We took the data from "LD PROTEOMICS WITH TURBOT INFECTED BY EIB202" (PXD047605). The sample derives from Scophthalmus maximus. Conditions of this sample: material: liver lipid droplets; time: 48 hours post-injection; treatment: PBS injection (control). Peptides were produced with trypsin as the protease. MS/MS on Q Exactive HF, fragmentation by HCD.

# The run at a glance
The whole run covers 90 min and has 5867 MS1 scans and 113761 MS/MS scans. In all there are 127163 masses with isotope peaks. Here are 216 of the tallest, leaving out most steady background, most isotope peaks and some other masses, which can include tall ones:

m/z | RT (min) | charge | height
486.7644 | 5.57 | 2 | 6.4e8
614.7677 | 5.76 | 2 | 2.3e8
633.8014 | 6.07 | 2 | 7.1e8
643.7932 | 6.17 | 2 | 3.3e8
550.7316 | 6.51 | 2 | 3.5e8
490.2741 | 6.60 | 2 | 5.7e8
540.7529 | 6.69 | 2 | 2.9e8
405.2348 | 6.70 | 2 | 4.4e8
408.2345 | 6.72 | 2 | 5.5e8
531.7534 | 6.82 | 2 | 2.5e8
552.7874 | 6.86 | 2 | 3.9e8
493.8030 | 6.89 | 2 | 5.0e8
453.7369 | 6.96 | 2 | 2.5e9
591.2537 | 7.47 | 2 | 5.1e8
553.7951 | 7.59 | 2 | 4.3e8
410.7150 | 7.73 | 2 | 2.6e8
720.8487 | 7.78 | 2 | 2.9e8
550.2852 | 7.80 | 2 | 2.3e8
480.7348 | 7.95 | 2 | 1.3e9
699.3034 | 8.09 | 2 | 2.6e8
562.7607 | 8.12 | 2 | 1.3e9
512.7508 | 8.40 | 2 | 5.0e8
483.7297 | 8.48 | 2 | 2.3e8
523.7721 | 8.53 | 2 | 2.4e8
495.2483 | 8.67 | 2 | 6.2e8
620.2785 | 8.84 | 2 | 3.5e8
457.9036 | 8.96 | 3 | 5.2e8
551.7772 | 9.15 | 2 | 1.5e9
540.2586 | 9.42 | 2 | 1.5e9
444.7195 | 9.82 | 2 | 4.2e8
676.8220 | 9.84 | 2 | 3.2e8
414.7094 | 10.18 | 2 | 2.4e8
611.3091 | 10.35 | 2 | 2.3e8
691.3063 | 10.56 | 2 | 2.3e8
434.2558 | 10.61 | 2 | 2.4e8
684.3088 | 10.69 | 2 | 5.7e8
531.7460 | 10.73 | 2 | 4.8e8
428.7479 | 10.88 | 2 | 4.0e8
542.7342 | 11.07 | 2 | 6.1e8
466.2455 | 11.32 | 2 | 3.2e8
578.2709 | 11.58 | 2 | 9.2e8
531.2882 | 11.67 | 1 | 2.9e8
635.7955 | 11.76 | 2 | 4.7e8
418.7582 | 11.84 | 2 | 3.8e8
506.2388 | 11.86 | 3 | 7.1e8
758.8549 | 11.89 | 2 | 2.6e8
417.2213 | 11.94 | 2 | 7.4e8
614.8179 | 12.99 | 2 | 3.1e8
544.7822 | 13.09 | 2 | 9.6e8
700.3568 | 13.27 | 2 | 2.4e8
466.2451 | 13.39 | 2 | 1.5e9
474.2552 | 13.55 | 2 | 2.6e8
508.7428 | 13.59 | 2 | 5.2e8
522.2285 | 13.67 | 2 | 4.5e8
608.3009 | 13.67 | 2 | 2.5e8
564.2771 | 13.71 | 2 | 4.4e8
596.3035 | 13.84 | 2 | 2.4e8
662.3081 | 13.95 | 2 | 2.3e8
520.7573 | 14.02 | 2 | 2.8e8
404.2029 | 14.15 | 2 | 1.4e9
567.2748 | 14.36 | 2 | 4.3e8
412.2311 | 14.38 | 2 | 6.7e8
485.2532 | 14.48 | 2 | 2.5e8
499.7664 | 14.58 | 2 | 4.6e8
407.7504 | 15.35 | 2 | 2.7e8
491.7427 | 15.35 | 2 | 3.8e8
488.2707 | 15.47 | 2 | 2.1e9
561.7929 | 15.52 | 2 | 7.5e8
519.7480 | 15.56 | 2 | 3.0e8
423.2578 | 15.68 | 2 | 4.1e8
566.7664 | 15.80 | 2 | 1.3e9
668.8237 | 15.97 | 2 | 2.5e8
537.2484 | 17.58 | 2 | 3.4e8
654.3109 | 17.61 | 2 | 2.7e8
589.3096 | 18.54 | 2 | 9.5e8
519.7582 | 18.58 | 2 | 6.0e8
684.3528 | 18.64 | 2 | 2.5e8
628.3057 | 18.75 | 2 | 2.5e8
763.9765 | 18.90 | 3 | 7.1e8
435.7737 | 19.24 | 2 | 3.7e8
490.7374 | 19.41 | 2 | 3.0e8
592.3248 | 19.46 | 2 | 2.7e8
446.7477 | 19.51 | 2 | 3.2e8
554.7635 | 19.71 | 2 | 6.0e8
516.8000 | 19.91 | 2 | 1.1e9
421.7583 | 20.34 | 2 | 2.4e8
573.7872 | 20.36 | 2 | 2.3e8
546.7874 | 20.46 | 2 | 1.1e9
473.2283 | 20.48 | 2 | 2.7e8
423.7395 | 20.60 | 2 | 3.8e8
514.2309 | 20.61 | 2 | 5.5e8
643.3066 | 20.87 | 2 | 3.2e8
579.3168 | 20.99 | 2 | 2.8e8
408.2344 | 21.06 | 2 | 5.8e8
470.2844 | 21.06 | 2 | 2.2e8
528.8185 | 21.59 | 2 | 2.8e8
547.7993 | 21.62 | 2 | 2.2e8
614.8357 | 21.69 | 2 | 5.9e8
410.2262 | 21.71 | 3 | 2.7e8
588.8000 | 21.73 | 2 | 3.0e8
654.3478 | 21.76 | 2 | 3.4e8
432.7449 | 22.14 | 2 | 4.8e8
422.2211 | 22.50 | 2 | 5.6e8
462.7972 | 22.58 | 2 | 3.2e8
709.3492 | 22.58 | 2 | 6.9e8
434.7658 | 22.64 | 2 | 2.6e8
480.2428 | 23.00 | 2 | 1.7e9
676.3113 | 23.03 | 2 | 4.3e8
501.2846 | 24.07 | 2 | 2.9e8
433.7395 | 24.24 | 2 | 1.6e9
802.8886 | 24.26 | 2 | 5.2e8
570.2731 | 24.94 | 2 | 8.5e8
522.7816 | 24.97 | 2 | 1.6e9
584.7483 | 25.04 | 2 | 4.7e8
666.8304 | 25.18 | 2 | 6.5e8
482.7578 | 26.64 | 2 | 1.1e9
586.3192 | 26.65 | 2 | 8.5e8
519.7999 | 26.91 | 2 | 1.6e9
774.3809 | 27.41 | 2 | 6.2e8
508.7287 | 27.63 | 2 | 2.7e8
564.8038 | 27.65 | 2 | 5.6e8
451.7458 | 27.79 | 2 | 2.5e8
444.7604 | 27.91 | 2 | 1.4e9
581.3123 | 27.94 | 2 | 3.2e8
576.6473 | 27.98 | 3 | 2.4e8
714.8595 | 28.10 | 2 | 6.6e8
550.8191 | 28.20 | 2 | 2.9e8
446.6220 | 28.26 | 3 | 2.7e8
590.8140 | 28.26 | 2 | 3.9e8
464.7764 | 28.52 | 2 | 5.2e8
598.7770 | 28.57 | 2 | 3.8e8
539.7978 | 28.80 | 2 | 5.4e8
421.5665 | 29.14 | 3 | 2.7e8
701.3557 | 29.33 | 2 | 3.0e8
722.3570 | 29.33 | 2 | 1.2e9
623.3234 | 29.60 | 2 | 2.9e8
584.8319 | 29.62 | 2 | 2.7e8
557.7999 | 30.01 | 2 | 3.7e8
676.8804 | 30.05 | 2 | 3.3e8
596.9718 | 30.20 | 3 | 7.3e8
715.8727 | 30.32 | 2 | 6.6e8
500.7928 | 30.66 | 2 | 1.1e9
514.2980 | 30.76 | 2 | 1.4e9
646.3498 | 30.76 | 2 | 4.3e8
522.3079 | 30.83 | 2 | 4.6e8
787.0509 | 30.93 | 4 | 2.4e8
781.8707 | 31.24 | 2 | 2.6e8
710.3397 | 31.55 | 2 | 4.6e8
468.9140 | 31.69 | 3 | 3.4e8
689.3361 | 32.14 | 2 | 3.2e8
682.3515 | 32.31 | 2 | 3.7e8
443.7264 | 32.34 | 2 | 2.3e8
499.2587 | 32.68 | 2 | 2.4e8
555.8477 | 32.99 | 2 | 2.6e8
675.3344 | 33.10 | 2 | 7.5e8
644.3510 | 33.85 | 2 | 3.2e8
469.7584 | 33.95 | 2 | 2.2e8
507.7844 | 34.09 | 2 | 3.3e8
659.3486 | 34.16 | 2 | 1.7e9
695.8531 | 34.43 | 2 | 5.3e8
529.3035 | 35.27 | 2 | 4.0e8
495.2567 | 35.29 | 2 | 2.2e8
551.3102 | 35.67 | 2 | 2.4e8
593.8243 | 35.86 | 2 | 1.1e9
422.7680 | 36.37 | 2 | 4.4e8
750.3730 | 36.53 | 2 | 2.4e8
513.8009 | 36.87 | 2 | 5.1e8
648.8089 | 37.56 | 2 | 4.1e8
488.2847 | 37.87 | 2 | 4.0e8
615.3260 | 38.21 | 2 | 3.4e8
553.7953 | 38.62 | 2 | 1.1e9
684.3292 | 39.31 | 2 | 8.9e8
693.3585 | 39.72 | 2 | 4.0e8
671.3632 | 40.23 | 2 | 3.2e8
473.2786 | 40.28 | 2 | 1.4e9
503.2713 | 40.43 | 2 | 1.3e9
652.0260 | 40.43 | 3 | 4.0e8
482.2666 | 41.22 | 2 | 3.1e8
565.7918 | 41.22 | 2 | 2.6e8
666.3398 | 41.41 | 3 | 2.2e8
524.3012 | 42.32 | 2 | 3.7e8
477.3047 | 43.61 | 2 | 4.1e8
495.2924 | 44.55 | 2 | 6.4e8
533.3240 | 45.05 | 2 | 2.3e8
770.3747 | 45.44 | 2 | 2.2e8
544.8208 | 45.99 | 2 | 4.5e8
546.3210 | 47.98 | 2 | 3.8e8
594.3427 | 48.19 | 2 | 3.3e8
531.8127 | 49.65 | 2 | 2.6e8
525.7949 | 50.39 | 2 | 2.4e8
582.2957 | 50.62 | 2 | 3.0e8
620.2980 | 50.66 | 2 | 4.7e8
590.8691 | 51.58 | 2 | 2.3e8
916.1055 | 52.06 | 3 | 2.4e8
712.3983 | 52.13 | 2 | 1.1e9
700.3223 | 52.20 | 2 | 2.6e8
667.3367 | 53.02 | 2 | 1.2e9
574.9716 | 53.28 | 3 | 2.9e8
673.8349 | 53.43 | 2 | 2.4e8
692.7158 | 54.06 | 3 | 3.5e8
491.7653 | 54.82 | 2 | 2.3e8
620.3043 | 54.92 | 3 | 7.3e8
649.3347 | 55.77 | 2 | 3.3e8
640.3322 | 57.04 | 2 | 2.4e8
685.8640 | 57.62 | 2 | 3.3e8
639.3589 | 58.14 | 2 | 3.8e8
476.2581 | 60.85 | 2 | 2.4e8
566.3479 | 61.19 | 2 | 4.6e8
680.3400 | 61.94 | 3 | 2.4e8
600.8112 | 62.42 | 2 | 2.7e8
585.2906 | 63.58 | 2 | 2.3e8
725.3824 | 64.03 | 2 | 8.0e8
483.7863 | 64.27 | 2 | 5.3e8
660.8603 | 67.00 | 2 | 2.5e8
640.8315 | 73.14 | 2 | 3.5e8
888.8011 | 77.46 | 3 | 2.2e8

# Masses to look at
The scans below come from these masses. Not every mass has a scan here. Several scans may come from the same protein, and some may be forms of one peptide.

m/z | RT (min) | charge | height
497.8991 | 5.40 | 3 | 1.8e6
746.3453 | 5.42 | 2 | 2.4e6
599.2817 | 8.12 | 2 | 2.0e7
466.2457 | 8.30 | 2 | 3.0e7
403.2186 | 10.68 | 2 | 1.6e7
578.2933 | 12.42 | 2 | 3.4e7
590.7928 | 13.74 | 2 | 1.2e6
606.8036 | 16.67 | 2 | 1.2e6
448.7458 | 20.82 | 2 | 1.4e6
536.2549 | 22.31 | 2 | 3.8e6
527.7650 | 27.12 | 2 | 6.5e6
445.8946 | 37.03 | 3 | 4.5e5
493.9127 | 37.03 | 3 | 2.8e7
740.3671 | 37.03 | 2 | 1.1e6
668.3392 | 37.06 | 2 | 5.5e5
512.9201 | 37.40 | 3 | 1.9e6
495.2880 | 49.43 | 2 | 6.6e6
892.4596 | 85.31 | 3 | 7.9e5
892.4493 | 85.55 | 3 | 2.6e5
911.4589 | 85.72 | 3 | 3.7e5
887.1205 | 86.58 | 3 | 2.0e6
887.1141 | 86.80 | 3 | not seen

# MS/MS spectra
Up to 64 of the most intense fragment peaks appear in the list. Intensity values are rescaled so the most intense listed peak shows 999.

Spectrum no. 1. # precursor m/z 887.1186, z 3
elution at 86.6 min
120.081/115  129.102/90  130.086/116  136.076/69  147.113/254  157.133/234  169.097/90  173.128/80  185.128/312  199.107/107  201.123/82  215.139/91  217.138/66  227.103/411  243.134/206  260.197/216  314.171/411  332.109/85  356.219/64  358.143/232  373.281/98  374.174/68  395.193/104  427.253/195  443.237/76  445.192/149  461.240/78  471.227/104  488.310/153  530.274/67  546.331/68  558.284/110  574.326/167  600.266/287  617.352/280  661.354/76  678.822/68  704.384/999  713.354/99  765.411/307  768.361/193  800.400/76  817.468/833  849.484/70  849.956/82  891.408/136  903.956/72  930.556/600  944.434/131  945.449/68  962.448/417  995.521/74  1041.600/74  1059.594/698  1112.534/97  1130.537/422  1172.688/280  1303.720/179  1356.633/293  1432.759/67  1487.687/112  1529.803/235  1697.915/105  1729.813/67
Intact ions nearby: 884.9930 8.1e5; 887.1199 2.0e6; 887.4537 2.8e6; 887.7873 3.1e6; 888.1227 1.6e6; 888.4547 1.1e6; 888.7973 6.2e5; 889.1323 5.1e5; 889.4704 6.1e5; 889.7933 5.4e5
Peaks accounted for: {"y1 +K": 147.113, "y2 +L": 260.197, "y3 +I": 373.281, "y4 +D": 488.310, "y5 +E": 617.352, "y6 +S": 704.384, "y7 +L": 817.468, "y8 +I": 930.556, "y9 +E": 1059.594, "y10 +L": 1172.688, "y11 +M": 1303.720, "y12 +E": 1432.759, "y13 +P": 1529.803, "y13^2+": 765.411, "y15 +PA": 1697.915, "b2 +AL": 185.128, "b3 +E": 314.171, "b4 +L": 427.253, "b5 +F": 574.326, "b6 +S": 661.354, "b8 +DD": 891.408, "b9 +A": 962.448, "b11 +PA": 1130.537, "b13 +PE": 1356.633, "b14 +M": 1487.687, "b16 +LE": 1729.813, "y1-H2O": 129.102, "y1-NH3": 130.086, "b9-H2O": 944.434, "b11-H2O": 1112.534, "a2": 157.133, "a5": 546.331, "int(AP)": 169.097, "int(LS-CO)": 173.128, "int(PE-CO)": 199.107, "int(LS)": 201.123, "int(LE-CO)": 215.139, "int(PE)": 227.103, "int(LE)": 243.134, "int(SED)": 332.109, "int(LEL)": 356.219, "int(PEM)": 358.143, "int(EML)": 374.174, "int(PAPE)": 395.193, "int(LSED)": 445.192, "int(PEML)": 471.227, "int(PEMLE)": 600.266, "int(PEMLEI)": 713.354, "imm. F": 120.081}
Possible identities: {"ALELFSDDAPAPEMLEILSEDILK": "confident"}

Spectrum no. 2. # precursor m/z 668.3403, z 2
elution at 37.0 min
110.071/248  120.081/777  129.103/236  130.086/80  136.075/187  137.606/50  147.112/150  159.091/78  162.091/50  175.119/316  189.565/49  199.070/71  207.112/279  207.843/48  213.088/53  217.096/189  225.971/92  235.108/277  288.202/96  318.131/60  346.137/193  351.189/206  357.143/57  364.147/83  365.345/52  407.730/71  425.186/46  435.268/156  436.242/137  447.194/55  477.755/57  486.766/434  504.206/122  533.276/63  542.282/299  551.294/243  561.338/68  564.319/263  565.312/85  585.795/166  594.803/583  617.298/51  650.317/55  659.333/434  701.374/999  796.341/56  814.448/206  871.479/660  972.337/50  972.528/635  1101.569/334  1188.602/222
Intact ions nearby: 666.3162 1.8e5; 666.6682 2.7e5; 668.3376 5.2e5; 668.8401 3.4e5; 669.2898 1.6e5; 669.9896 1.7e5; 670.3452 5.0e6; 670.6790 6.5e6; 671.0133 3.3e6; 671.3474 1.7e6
Peaks accounted for: {"y1 +R": 175.119, "y2 +L": 288.202, "y3 +F": 435.268, "y4 +E": 564.319, "y5 +H": 701.374, "y5^2+": 351.189, "y6 +I": 814.448, "y6^2+": 407.730, "y7 +G": 871.479, "y7^2+": 436.242, "y8 +T": 972.528, "y8^2+": 486.766, "y9 +E": 1101.569, "y9^2+": 551.294, "y10 +S": 1188.602, "y10^2+": 594.803, "b2 +FS": 235.108, "b3 +E": 364.147, "y8-H2O^2+": 477.755, "y9-H2O^2+": 542.282, "y10-H2O^2+": 585.795, "b2-H2O": 217.096, "b3-H2O": 346.137, "b4-H2O": 447.194, "b5-H2O": 504.206, "b6-H2O": 617.298, "a2": 207.112, "p-H2O^2+": 659.333, "int(SET)": 318.131, "imm. H": 110.071, "imm. F": 120.081}
Possible identities: {"FSETGIHEFLR": "confident"}

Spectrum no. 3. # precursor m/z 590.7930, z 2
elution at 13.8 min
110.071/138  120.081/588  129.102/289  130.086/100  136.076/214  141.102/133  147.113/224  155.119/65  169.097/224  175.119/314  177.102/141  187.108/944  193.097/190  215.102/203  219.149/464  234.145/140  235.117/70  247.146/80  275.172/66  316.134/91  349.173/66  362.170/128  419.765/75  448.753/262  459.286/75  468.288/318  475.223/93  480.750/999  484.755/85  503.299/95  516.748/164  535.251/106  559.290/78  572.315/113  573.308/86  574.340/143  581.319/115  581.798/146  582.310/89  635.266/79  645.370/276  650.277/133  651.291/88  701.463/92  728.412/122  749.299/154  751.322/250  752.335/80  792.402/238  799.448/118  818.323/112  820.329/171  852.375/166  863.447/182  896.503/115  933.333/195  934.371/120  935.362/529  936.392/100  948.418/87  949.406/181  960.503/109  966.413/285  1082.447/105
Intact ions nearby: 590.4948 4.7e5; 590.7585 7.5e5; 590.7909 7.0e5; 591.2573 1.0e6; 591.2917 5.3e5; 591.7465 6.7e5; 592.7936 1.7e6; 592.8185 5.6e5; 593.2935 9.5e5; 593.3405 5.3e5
Peaks accounted for: {"y1 +R": 175.119, "y4 +INT": 503.299, "y5 +A": 574.340, "y6 +A": 645.370, "y7 +M(+15.99)": 792.402, "y8 +A": 863.447, "y9 +P": 960.503, "y9^2+": 480.750, "y7-CH4SO": 728.412, "y8-CH4SO": 799.448, "y9-CH4SO": 896.503, "y9-CH4SO^2+": 448.753, "a2": 193.097, "p-H2O^2+": 581.798, "int(PAM(+15.99))": 316.134, "imm. Y": 136.076}
Possible identities: {"GYPAM(+15.99)AAINTR": "confident"}

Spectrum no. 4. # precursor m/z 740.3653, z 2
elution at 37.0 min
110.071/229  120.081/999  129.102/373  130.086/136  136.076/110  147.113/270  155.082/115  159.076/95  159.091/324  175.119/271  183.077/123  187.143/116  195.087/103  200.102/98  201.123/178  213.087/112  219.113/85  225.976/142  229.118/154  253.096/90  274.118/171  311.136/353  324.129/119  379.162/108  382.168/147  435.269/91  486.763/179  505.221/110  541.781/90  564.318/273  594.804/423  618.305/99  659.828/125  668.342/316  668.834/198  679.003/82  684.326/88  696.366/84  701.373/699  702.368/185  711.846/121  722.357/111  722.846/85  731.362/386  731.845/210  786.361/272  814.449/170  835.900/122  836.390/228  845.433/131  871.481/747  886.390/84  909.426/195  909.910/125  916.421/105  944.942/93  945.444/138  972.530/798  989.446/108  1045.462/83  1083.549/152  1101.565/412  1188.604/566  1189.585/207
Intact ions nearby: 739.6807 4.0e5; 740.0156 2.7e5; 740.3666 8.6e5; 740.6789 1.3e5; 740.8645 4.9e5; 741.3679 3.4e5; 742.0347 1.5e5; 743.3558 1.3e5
Relative to scan 2, this peptide measures about 144.05 Da heavier. Shared peaks include that scan's y5, y6, y7, y8, y8^2+, y9, y10 and y10^2+. Shifted by that mass: scan 2's b2 to 379.162 (b4 here).
Peaks accounted for: {"y1 +R": 175.119, "y3 +FL": 435.269, "y4 +E": 564.318, "y5 +H": 701.373, "y6 +I": 814.449, "y7 +G": 871.481, "y8 +T": 972.530, "y8^2+": 486.763, "y9 +E": 1101.565, "y10 +S": 1188.604, "y10^2+": 594.804, "y11^2+ +F": 668.342, "y12^2+ +S": 711.846, "b4": 379.162, "b9": 916.421, "b10 +E": 1045.462, "y9-H2O": 1083.549, "y11-NH3^2+": 659.828, "b3-H2O": 274.118, "p-H2O^2+": 731.362, "p-NH3^2+": 731.845, "int(TG)": 159.076, "imm. H": 110.071, "imm. F": 120.081}
Possible identities: {"GSFSETGIHEFLR": "confident"}

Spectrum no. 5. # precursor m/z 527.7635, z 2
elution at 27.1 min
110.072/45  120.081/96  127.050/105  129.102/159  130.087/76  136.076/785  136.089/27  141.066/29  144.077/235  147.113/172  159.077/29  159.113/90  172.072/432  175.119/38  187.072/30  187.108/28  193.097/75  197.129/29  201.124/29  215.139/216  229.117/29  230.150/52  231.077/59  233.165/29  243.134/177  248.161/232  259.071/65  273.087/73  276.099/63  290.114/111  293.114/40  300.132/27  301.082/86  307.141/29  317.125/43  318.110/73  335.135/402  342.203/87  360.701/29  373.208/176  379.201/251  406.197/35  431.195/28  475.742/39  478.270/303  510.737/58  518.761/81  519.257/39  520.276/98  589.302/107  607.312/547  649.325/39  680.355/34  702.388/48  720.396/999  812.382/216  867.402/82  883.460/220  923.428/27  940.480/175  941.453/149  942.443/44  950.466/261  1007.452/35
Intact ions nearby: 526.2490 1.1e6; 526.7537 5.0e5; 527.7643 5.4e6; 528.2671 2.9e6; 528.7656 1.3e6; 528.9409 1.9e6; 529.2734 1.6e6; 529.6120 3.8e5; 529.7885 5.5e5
Peaks accounted for: {"y1 +K": 147.113, "y2 +T": 248.161, "y3 +M": 379.201, "y4 +V": 478.270, "y5 +E": 607.312, "y6 +L": 720.396, "y6^2+": 360.701, "y7 +Y": 883.460, "y8 +G": 940.480, "b2 +NG": 172.072, "b3 +Y": 335.135, "y1-H2O": 129.102, "y1-NH3": 130.087, "y2-H2O": 230.150, "y5-H2O": 589.302, "y6-H2O": 702.388, "b3-H2O": 317.125, "b3-NH3": 318.110, "b4-NH3": 431.195, "a2": 144.077, "a3": 307.141, "p-H2O^2+": 518.761, "p-NH3^2+": 519.257, "int(EV-CO)": 201.124, "int(LE-CO)": 215.139, "int(EV)": 229.117, "int(LE)": 243.134, "int(LEV)": 342.203, "int(YLE)": 406.197, "imm. Y": 136.076}
Possible identities: {"NGYLEVMTK": "confident"}

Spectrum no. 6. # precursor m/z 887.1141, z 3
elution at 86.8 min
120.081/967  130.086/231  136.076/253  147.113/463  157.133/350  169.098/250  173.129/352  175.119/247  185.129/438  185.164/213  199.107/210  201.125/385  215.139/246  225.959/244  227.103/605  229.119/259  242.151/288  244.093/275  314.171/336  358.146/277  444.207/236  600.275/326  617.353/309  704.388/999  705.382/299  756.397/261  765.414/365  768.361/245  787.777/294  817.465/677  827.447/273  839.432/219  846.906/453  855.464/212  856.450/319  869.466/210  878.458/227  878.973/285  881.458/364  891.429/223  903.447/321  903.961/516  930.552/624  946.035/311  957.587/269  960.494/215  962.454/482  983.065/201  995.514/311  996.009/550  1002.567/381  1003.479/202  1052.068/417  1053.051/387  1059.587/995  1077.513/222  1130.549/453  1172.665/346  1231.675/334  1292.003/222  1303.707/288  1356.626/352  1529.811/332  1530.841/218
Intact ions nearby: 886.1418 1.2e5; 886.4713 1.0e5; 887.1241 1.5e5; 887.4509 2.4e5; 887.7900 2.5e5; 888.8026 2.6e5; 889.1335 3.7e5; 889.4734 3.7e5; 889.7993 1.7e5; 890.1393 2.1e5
Same precursor as scan 1 and at about the same time. The peaks in common include scan 1's y6, y7, y8, y9, y10, y11, y13 and y13^2+.
Peaks accounted for: {"y1 +K": 147.113, "y5": 617.353, "y6 +S": 704.388, "y7 +L": 817.465, "y8 +I": 930.552, "y9 +E": 1059.587, "y10 +L": 1172.665, "y11 +M": 1303.707, "y13 +PE": 1529.811, "y13^2+": 765.414, "b2 +AL": 185.129, "b3 +E": 314.171, "b9": 962.454, "b11 +PA": 1130.549, "b13 +PE": 1356.626, "y1-NH3": 130.086, "y13-H2O^2+": 756.397, "a2": 157.133, "p-NH3^3+": 881.458, "int(AP)": 169.098, "int(LS-CO)": 173.129, "int(PE-CO)": 199.107, "int(LS)": 201.125, "int(PE)": 227.103, "int(DI)": 229.119, "int(PEM)": 358.146, "int(PEMLE)": 600.275, "imm. F": 120.081}
Possible identities: {"ALELFSDDAPAPEMLEILSEDILK": "fairly confident"}

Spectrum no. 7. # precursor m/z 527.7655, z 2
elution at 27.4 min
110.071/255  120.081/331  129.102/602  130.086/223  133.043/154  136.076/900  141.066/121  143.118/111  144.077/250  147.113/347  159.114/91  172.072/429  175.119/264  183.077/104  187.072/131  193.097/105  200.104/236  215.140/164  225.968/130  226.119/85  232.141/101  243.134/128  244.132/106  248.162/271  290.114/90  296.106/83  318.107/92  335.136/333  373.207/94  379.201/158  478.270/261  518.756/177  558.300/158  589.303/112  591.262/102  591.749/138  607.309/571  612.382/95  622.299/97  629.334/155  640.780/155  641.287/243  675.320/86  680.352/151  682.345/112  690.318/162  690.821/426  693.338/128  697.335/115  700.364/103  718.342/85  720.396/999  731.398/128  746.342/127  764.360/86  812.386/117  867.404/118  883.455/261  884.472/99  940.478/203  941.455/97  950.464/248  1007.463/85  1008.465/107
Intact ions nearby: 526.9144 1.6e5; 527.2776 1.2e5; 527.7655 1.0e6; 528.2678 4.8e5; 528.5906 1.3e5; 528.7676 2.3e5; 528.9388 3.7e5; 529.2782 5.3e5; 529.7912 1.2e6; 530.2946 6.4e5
The same precursor as scan 5 and at about the same time. Recurring here: that scan's y1, y2, y3, y4, y5, y6, y7 and y8.
Peaks accounted for: {"y1 +K": 147.113, "y2 +T": 248.162, "y3 +M": 379.201, "y4 +V": 478.270, "y5 +E": 607.309, "y6 +L": 720.396, "y7 +Y": 883.455, "y8 +G": 940.478, "b2 +NG": 172.072, "b3 +Y": 335.136, "y1-H2O": 129.102, "y1-NH3": 130.086, "y5-H2O": 589.303, "b3-NH3": 318.107, "a2": 144.077, "p-H2O^2+": 518.756, "int(LE-CO)": 215.140, "int(LE)": 243.134, "imm. Y": 136.076}
Possible identities: {"NGYLEVMTK": "confident"}

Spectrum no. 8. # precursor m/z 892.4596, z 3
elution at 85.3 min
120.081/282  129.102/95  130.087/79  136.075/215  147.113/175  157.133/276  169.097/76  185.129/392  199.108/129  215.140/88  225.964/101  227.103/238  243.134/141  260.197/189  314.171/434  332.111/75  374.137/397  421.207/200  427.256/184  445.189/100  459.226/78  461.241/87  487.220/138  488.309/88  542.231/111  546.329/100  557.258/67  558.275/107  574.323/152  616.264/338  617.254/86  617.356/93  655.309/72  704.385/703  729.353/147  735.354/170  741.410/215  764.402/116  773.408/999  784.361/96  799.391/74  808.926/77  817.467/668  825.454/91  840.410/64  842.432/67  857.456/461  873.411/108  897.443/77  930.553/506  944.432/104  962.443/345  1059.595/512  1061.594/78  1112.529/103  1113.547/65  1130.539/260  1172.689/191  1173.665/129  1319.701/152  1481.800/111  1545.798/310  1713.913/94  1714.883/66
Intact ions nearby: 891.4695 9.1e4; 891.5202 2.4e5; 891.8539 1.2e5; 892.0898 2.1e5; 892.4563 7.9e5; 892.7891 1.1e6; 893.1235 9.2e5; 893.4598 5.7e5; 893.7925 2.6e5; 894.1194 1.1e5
Relative to scan 1, this peptide measures about 16.02 Da heavier. Recurring here: scan 1's y2, y4, y5, y6, y7, y8, y9 and y10. Moved by the same mass, divided by the ion's charge: scan 1's y13 to 1545.798, y13^2+ to 773.408, y15 to 1713.913.
Peaks accounted for: {"y1 +K": 147.113, "y2 +L": 260.197, "y4 +DI": 488.309, "y5 +E": 617.356, "y6 +S": 704.385, "y7 +L": 817.467, "y8 +I": 930.553, "y9 +E": 1059.595, "y10 +L": 1172.689, "y11 +M(+15.99)": 1319.701, "y13 +PE": 1545.798, "y13^2+": 773.408, "y14^2+ +A": 808.926, "y15 +P": 1713.913, "y15^2+": 857.456, "b2 +AL": 185.129, "b3 +E": 314.171, "b4 +L": 427.256, "b5 +F": 574.323, "b9": 962.443, "b11 +PA": 1130.539, "y1-H2O": 129.102, "y1-NH3": 130.087, "y13-CH4SO^2+": 741.410, "y13-H2O^2+": 764.402, "y15-CH4SO^2+": 825.454, "b9-H2O": 944.432, "b11-H2O": 1112.529, "a2": 157.133, "a5": 546.329, "int(AP)": 169.097, "int(PE-CO)": 199.108, "int(LE-CO)": 215.140, "int(PE)": 227.103, "int(LE)": 243.134, "int(SED)": 332.111, "int(PEM(+15.99))": 374.137, "int(PEM(+15.99)L)": 487.220, "int(PAPEM(+15.99))": 542.231, "int(PEM(+15.99)LE)": 616.264, "int(PAPEM(+15.99)L)": 655.309, "int(PEM(+15.99)LEI)": 729.353, "imm. F": 120.081}
Possible identities: {"ALELFSDDAPAPEM(+15.99)LEILSEDILK": "fairly confident"}

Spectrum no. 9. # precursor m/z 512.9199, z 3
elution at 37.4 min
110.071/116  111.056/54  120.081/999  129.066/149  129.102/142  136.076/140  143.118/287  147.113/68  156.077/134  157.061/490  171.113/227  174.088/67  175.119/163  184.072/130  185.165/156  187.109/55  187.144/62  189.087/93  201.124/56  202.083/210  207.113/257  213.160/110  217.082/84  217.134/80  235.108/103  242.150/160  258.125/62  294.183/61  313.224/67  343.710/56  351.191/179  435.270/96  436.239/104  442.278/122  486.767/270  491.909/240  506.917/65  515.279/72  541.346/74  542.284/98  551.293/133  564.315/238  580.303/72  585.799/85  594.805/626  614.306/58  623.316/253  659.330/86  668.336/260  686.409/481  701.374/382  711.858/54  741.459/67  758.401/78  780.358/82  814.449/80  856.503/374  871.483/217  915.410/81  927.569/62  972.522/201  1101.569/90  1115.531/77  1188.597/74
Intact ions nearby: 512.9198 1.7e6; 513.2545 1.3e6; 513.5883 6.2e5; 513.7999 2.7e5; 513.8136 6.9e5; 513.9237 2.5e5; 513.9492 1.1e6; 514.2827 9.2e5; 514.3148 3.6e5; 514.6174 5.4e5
Peaks accounted for: none
Possible identities: no peptide assigned

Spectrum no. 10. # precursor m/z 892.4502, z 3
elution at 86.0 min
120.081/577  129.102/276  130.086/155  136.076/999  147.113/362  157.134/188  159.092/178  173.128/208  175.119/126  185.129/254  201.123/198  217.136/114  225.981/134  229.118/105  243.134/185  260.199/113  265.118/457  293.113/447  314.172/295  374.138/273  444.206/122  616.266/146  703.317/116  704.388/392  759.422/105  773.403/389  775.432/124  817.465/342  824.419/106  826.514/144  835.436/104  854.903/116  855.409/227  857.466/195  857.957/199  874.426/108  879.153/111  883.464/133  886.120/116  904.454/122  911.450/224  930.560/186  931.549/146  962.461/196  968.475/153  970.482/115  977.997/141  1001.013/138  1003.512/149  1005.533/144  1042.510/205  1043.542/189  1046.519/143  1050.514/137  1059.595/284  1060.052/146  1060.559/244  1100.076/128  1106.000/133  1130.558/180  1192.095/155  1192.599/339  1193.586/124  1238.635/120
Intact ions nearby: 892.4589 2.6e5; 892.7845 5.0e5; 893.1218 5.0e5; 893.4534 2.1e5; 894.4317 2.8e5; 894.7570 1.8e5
Same precursor as scan 8. Recurring here: that scan's y1, y2, y6, y7, y8, y9, y13^2+ and y15^2+.
Peaks accounted for: {"y1 +K": 147.113, "y2 +L": 260.199, "y6": 704.388, "y7 +L": 817.465, "y8 +I": 930.560, "y9 +E": 1059.595, "y13^2+": 773.403, "y15^2+ +PA": 857.466, "b2 +AL": 185.129, "b3 +E": 314.172, "b9": 962.461, "b11 +PA": 1130.558, "y1-H2O": 129.102, "y1-NH3": 130.086, "y19-H2O^2+": 1042.510, "a2": 157.134, "int(PEM(+15.99))": 374.138, "int(PEM(+15.99)LE)": 616.266, "imm. F": 120.081}
Possible identities: {"ALELFSDDAPAPEM(+15.99)LEILSEDILK": "fairly confident"}

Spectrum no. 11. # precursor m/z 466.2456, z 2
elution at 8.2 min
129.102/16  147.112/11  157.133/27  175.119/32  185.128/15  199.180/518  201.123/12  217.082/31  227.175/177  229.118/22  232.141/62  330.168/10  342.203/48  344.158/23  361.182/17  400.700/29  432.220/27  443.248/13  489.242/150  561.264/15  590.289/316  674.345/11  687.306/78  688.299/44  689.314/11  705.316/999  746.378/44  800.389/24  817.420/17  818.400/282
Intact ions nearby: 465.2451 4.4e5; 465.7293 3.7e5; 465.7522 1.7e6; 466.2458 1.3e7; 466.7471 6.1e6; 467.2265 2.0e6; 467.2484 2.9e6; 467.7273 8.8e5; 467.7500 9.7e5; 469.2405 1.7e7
Peaks accounted for: {"y1 +R": 175.119, "y2 +G": 232.141, "y3 +E": 361.182, "y4 +A": 432.220, "y5 +G": 489.242, "y6 +T": 590.289, "y7 +D": 705.316, "y8 +L": 818.400, "b2 +IL": 227.175, "b3 +D": 342.203, "b4 +T": 443.248, "y3-NH3": 344.158, "y7-H2O": 687.306, "y8-H2O": 800.389, "y8-H2O^2+": 400.700, "a2": 199.180, "int(LD-CO)": 201.123, "int(DT)": 217.082, "int(LD)": 229.118, "int(LDT)": 330.168}
Possible identities: {"ILDTGAEGR": "confident"}

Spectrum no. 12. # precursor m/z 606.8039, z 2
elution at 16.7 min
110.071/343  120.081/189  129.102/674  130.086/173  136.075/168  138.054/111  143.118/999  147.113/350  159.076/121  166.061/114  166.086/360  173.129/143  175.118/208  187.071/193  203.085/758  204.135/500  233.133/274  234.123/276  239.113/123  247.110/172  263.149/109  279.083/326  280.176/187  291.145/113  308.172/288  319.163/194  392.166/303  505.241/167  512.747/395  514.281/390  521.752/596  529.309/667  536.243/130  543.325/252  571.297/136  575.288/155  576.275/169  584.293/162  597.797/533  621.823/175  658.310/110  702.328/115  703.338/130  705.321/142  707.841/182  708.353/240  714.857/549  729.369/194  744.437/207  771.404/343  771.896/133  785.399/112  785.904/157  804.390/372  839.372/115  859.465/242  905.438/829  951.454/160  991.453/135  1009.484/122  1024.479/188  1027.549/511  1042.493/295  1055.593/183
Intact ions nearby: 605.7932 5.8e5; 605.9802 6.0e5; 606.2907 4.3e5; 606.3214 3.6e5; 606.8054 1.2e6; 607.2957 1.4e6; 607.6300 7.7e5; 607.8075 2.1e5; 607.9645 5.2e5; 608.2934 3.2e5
Peaks accounted for: {"y1 +K": 147.113, "y2 +G": 204.135, "y3 +D": 319.163, "y4 +W": 505.241, "y5 +A": 576.275, "y6 +E": 705.321, "y7 +V": 804.390, "y8 +T": 905.438, "y9 +H": 1042.493, "y9^2+": 521.752, "b2 +(+57.02)-IH": 308.172, "y1-H2O": 129.102, "y1-NH3": 130.086, "y9-H2O": 1024.479, "y9-H2O^2+": 512.747, "a1": 143.118, "a2": 280.176, "p-H2O^2+": 597.797, "imm. H": 110.071}
Possible identities: {"(+57.02)-IHTVEAWDGK": "fairly confident"}

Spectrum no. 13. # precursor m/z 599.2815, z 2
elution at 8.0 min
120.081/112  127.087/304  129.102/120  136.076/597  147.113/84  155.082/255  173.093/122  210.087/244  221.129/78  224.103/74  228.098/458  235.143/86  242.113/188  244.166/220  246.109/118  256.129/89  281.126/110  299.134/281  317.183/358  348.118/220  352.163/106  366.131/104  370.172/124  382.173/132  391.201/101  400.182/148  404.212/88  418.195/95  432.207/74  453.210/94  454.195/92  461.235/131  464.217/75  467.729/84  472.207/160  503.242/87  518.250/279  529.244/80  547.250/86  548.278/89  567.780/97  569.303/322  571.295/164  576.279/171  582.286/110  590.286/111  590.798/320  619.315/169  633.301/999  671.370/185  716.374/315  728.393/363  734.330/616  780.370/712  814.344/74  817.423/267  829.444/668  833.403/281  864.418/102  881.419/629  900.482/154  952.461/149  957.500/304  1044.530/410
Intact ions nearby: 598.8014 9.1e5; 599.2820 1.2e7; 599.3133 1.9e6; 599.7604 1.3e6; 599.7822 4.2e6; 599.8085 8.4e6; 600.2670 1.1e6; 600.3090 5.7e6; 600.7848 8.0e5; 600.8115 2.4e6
Peaks accounted for: {"y1 +K": 147.113, "y2 +P": 244.166, "y3 +M(+15.99)": 391.201, "y6 +GGA": 576.279, "y7 +G": 633.301, "y8 +F": 780.370, "y9 +T": 881.419, "y10 +A": 952.461, "b3 +GST": 246.109, "b5 +AT": 418.195, "y1-H2O": 129.102, "y7-CH4SO": 569.303, "y8-CH4SO": 716.374, "y8-NH3^2+": 382.173, "y9-CH4SO": 817.423, "y9-H2O^2+": 432.207, "y10-H2O^2+": 467.729, "y11-H2O^2+": 518.250, "b3-H2O": 228.098, "b4-H2O": 299.134, "b5-H2O": 400.182, "b6-H2O": 547.250, "imm. F": 120.081}
Possible identities: {"GSTATFGGGAM(+15.99)PK": "confident"}

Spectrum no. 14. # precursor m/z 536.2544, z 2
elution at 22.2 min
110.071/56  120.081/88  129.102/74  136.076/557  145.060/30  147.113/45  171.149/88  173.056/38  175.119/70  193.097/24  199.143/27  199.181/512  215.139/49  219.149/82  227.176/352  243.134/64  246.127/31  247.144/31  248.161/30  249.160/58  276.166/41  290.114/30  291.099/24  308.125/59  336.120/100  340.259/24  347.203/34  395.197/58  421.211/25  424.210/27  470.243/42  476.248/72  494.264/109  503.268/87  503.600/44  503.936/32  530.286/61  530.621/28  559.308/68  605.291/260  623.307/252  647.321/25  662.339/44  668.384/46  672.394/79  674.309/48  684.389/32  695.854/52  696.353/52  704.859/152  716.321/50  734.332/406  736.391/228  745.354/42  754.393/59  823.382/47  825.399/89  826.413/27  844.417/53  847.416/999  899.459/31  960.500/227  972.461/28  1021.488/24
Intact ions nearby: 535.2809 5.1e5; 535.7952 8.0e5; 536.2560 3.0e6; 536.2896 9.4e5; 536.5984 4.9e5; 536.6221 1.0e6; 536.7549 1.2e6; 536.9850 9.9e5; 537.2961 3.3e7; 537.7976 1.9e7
Peaks accounted for: {"y1 +K": 147.113, "y2 +T": 248.161, "y3 +M(+15.99)": 395.197, "y4 +V": 494.264, "y5 +E": 623.307, "y6 +L": 736.391, "y7 +Y": 899.459, "b2 +N(+0.98)G": 173.056, "b3 +Y": 336.120, "y1-H2O": 129.102, "y5-CH4SO": 559.308, "y6-CH4SO": 672.394, "a2": 145.060, "a3": 308.125, "imm. Y": 136.076}
Possible identities: {"N(+0.98)GYLEVM(+15.99)TK": "confident"}

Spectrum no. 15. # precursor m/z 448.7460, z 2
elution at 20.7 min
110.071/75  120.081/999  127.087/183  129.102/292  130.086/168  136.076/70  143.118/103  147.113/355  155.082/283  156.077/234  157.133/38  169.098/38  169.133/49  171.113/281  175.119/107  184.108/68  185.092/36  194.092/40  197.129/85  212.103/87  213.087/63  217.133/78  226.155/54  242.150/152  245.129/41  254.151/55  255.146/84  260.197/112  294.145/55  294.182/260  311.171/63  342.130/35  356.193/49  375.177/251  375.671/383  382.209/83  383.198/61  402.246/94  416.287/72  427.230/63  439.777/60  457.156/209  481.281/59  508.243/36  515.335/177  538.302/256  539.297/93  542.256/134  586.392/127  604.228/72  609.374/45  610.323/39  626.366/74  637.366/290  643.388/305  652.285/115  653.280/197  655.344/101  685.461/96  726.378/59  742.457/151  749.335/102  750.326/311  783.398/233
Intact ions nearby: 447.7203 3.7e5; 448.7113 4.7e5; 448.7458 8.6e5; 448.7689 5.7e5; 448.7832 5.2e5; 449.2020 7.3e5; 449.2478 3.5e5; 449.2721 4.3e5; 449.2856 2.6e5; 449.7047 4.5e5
Peaks accounted for: {"y1 +H": 156.077, "y2 +V": 255.146, "y3 +T": 356.193, "y4 +A": 427.230, "y5 +D": 542.256, "y6 +L": 655.344, "y7 +A": 726.378, "y8 +G": 783.398, "b2 +LG": 171.113, "b3 +A": 242.150, "y8-H2O^2+": 383.198, "a2": 143.118, "imm. H": 110.071}
Possible identities: {"LGALDATVH": "confident"}

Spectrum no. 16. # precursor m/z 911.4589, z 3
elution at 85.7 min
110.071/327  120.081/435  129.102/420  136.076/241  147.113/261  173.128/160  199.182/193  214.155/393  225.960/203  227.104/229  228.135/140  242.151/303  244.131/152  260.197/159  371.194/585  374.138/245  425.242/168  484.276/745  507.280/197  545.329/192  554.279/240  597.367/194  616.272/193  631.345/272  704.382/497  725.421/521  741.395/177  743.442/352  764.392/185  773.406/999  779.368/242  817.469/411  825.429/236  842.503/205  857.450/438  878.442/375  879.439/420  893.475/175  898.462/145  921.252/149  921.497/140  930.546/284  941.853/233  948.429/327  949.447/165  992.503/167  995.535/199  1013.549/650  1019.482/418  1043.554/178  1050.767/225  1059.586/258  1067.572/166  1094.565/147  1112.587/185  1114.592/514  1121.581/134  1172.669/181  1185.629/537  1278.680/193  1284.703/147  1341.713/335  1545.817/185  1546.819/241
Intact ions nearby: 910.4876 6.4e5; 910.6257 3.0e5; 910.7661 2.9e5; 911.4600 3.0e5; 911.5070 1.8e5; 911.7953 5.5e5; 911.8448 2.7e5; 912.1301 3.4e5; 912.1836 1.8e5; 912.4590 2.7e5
Against scan 8, this peptide measures about 57.00 Da heavier. The peaks in common include scan 8's y6, y7, y8, y9, y10, y13, y13^2+ and y15^2+.
Peaks accounted for: {"y1 +K": 147.113, "y2 +L": 260.197, "y6": 704.382, "y7 +L": 817.469, "y8 +I": 930.546, "y9 +E": 1059.586, "y10 +L": 1172.669, "y13 +PEM(+15.99)": 1545.817, "y13^2+": 773.406, "y15^2+ +PA": 857.450, "b2 +(+57.02)-AL": 242.151, "b3 +E": 371.194, "b4 +L": 484.276, "b5 +F": 631.345, "b8 +SDD": 948.429, "b9 +A": 1019.482, "y1-H2O": 129.102, "y13-H2O^2+": 764.392, "a2": 214.155, "int(PEM(+15.99))": 374.138, "imm. F": 120.081, "y13 isotope": 1546.819}
Possible identities: {"(+57.02)-ALELFSDDAPAPEM(+15.99)LEILSEDILK": "leaning"}

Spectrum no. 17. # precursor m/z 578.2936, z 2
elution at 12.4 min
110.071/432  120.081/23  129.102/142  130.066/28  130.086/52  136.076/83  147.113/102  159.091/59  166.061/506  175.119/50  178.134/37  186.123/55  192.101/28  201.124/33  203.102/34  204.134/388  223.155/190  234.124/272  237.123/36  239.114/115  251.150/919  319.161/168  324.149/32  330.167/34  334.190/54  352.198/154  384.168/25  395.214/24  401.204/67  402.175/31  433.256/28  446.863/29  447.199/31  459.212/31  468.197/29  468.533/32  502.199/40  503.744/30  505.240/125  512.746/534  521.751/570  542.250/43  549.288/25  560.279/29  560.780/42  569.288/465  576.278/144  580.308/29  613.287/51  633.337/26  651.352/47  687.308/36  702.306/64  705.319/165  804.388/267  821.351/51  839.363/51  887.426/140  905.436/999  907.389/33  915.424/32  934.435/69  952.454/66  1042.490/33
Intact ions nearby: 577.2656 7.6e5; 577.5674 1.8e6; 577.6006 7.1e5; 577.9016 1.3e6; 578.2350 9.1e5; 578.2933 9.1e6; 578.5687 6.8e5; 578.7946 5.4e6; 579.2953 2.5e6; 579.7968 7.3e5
Against scan 12, the neutral mass is about 57.02 Da lighter. Recurring here: scan 12's y3, y4, y5, y6, y7, y8, y9 and y9^2+. Shifted by that mass: scan 12's b2 to 251.150.
Peaks accounted for: {"y1 +K": 147.113, "y2 +G": 204.134, "y3 +D": 319.161, "y4 +W": 505.240, "y5 +A": 576.278, "y6 +E": 705.319, "y7 +V": 804.388, "y8 +T": 905.436, "y9 +H": 1042.490, "y9^2+": 521.751, "b2 +IH": 251.150, "b3 +T": 352.198, "b5 +VE": 580.308, "b6 +A": 651.352, "b8 +WD": 952.454, "y1-H2O": 129.102, "y1-NH3": 130.086, "y2-H2O": 186.123, "y6-H2O": 687.308, "y8-H2O": 887.426, "y9-H2O^2+": 512.746, "b3-H2O": 334.190, "b4-H2O": 433.256, "b6-H2O": 633.337, "b8-H2O": 934.435, "a2": 223.155, "p-H2O^2+": 569.288, "int(TV)": 201.124, "int(HT)": 239.114, "int(TVE)": 330.167, "int(TVEA)": 401.204, "imm. H": 110.071, "imm. W": 159.091}
Possible identities: {"IHTVEAWDGK": "confident"}

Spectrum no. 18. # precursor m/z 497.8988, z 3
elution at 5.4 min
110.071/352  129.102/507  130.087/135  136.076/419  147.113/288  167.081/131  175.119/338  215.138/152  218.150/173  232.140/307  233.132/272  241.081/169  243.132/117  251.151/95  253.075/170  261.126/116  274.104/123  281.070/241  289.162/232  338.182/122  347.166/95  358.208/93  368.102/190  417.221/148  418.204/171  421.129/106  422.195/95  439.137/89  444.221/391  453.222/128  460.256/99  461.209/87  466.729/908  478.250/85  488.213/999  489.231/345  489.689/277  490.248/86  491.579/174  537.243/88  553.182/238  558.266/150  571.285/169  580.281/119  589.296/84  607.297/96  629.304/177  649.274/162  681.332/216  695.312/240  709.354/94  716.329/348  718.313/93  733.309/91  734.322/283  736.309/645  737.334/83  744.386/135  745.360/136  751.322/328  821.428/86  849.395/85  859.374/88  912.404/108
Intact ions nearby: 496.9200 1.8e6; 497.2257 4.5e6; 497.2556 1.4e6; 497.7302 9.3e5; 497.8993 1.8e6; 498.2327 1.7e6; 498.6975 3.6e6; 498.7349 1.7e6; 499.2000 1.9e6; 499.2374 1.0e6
Peaks accounted for: {"y1 +R": 175.119, "y2 +G": 232.140, "y3 +G": 289.162, "y4 +Q": 417.221, "y5 +Y": 580.281, "y6 +D": 695.312, "y8^2+ +PE": 461.209, "b5": 571.285, "b8 +PED": 912.404, "imm. Y": 136.076}
Possible identities: {"KGEQQPEDYQGGR": "confident"}

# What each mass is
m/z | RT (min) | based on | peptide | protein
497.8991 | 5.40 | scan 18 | KGEQQPEDYQGGR | Protein disulfide-isomerase A6 (A0A6A4RMA7)
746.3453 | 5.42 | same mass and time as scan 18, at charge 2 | KGEQQPEDYQGGR | Protein disulfide-isomerase A6 (A0A6A4RMA7)
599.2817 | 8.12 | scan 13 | GSTATFGGGAM(+15.99)PK | Protein disulfide-isomerase A6 (A0A6A4RMA7)
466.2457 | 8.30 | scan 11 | ILDTGAEGR | Protein disulfide-isomerase A6 (A0A6A4RMA7)
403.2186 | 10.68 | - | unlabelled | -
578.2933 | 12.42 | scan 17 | IHTVEAWDGK | Protein disulfide-isomerase A6 (A0A6A4RMA7)
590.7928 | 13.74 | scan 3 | GYPAM(+15.99)AAINTR | Protein disulfide-isomerase A6 (A0A6A4RMA7)
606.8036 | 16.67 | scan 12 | (+57.02)-IHTVEAWDGK | Protein disulfide-isomerase A6 (A0A6A4RMA7)
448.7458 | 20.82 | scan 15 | LGALDATVH | Protein disulfide-isomerase A6 (A0A6A4RMA7)
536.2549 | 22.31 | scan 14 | N(+0.98)GYLEVM(+15.99)TK | Protein disulfide-isomerase A6 (A0A6A4RMA7)
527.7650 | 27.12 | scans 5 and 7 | NGYLEVMTK | Protein disulfide-isomerase A6 (A0A6A4RMA7)
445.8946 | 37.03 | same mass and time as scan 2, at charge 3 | FSETGIHEFLR | Protein disulfide-isomerase A6 (A0A6A4RMA7)
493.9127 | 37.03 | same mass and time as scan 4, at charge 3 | GSFSETGIHEFLR | Protein disulfide-isomerase A6 (A0A6A4RMA7)
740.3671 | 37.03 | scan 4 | GSFSETGIHEFLR | Protein disulfide-isomerase A6 (A0A6A4RMA7)
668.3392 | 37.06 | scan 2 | FSETGIHEFLR | Protein disulfide-isomerase A6 (A0A6A4RMA7)
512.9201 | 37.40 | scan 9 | unlabelled | -
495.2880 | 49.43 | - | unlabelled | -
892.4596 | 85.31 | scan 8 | ALELFSDDAPAPEM(+15.99)LEILSEDILK | Protein disulfide-isomerase A6 (A0A6A4RMA7)
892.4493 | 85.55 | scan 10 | ALELFSDDAPAPEM(+15.99)LEILSEDILK | Protein disulfide-isomerase A6 (A0A6A4RMA7)
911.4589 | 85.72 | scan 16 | (+57.02)-ALELFSDDAPAPEM(+15.99)LEILSEDILK (uncertain) | Protein disulfide-isomerase A6 (A0A6A4RMA7), if the peptide is right
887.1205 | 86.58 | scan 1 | ALELFSDDAPAPEMLEILSEDILK | Protein disulfide-isomerase A6 (A0A6A4RMA7)
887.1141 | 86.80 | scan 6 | ALELFSDDAPAPEMLEILSEDILK | Protein disulfide-isomerase A6 (A0A6A4RMA7)

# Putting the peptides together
- Scans 1, 2, 3, 4, 5, 6, 7, 8, 10, 11, 12, 13, 14, 15, 17 and 18: 10 peptides of Protein disulfide-isomerase A6 (F2P81_024276, A0A6A4RMA7). These scans cover residues 333-341, 361-373, 382-405, 422-439, 472-482, 491-503 and 510-532 of its 558 residues. Scan 16 may belong here too.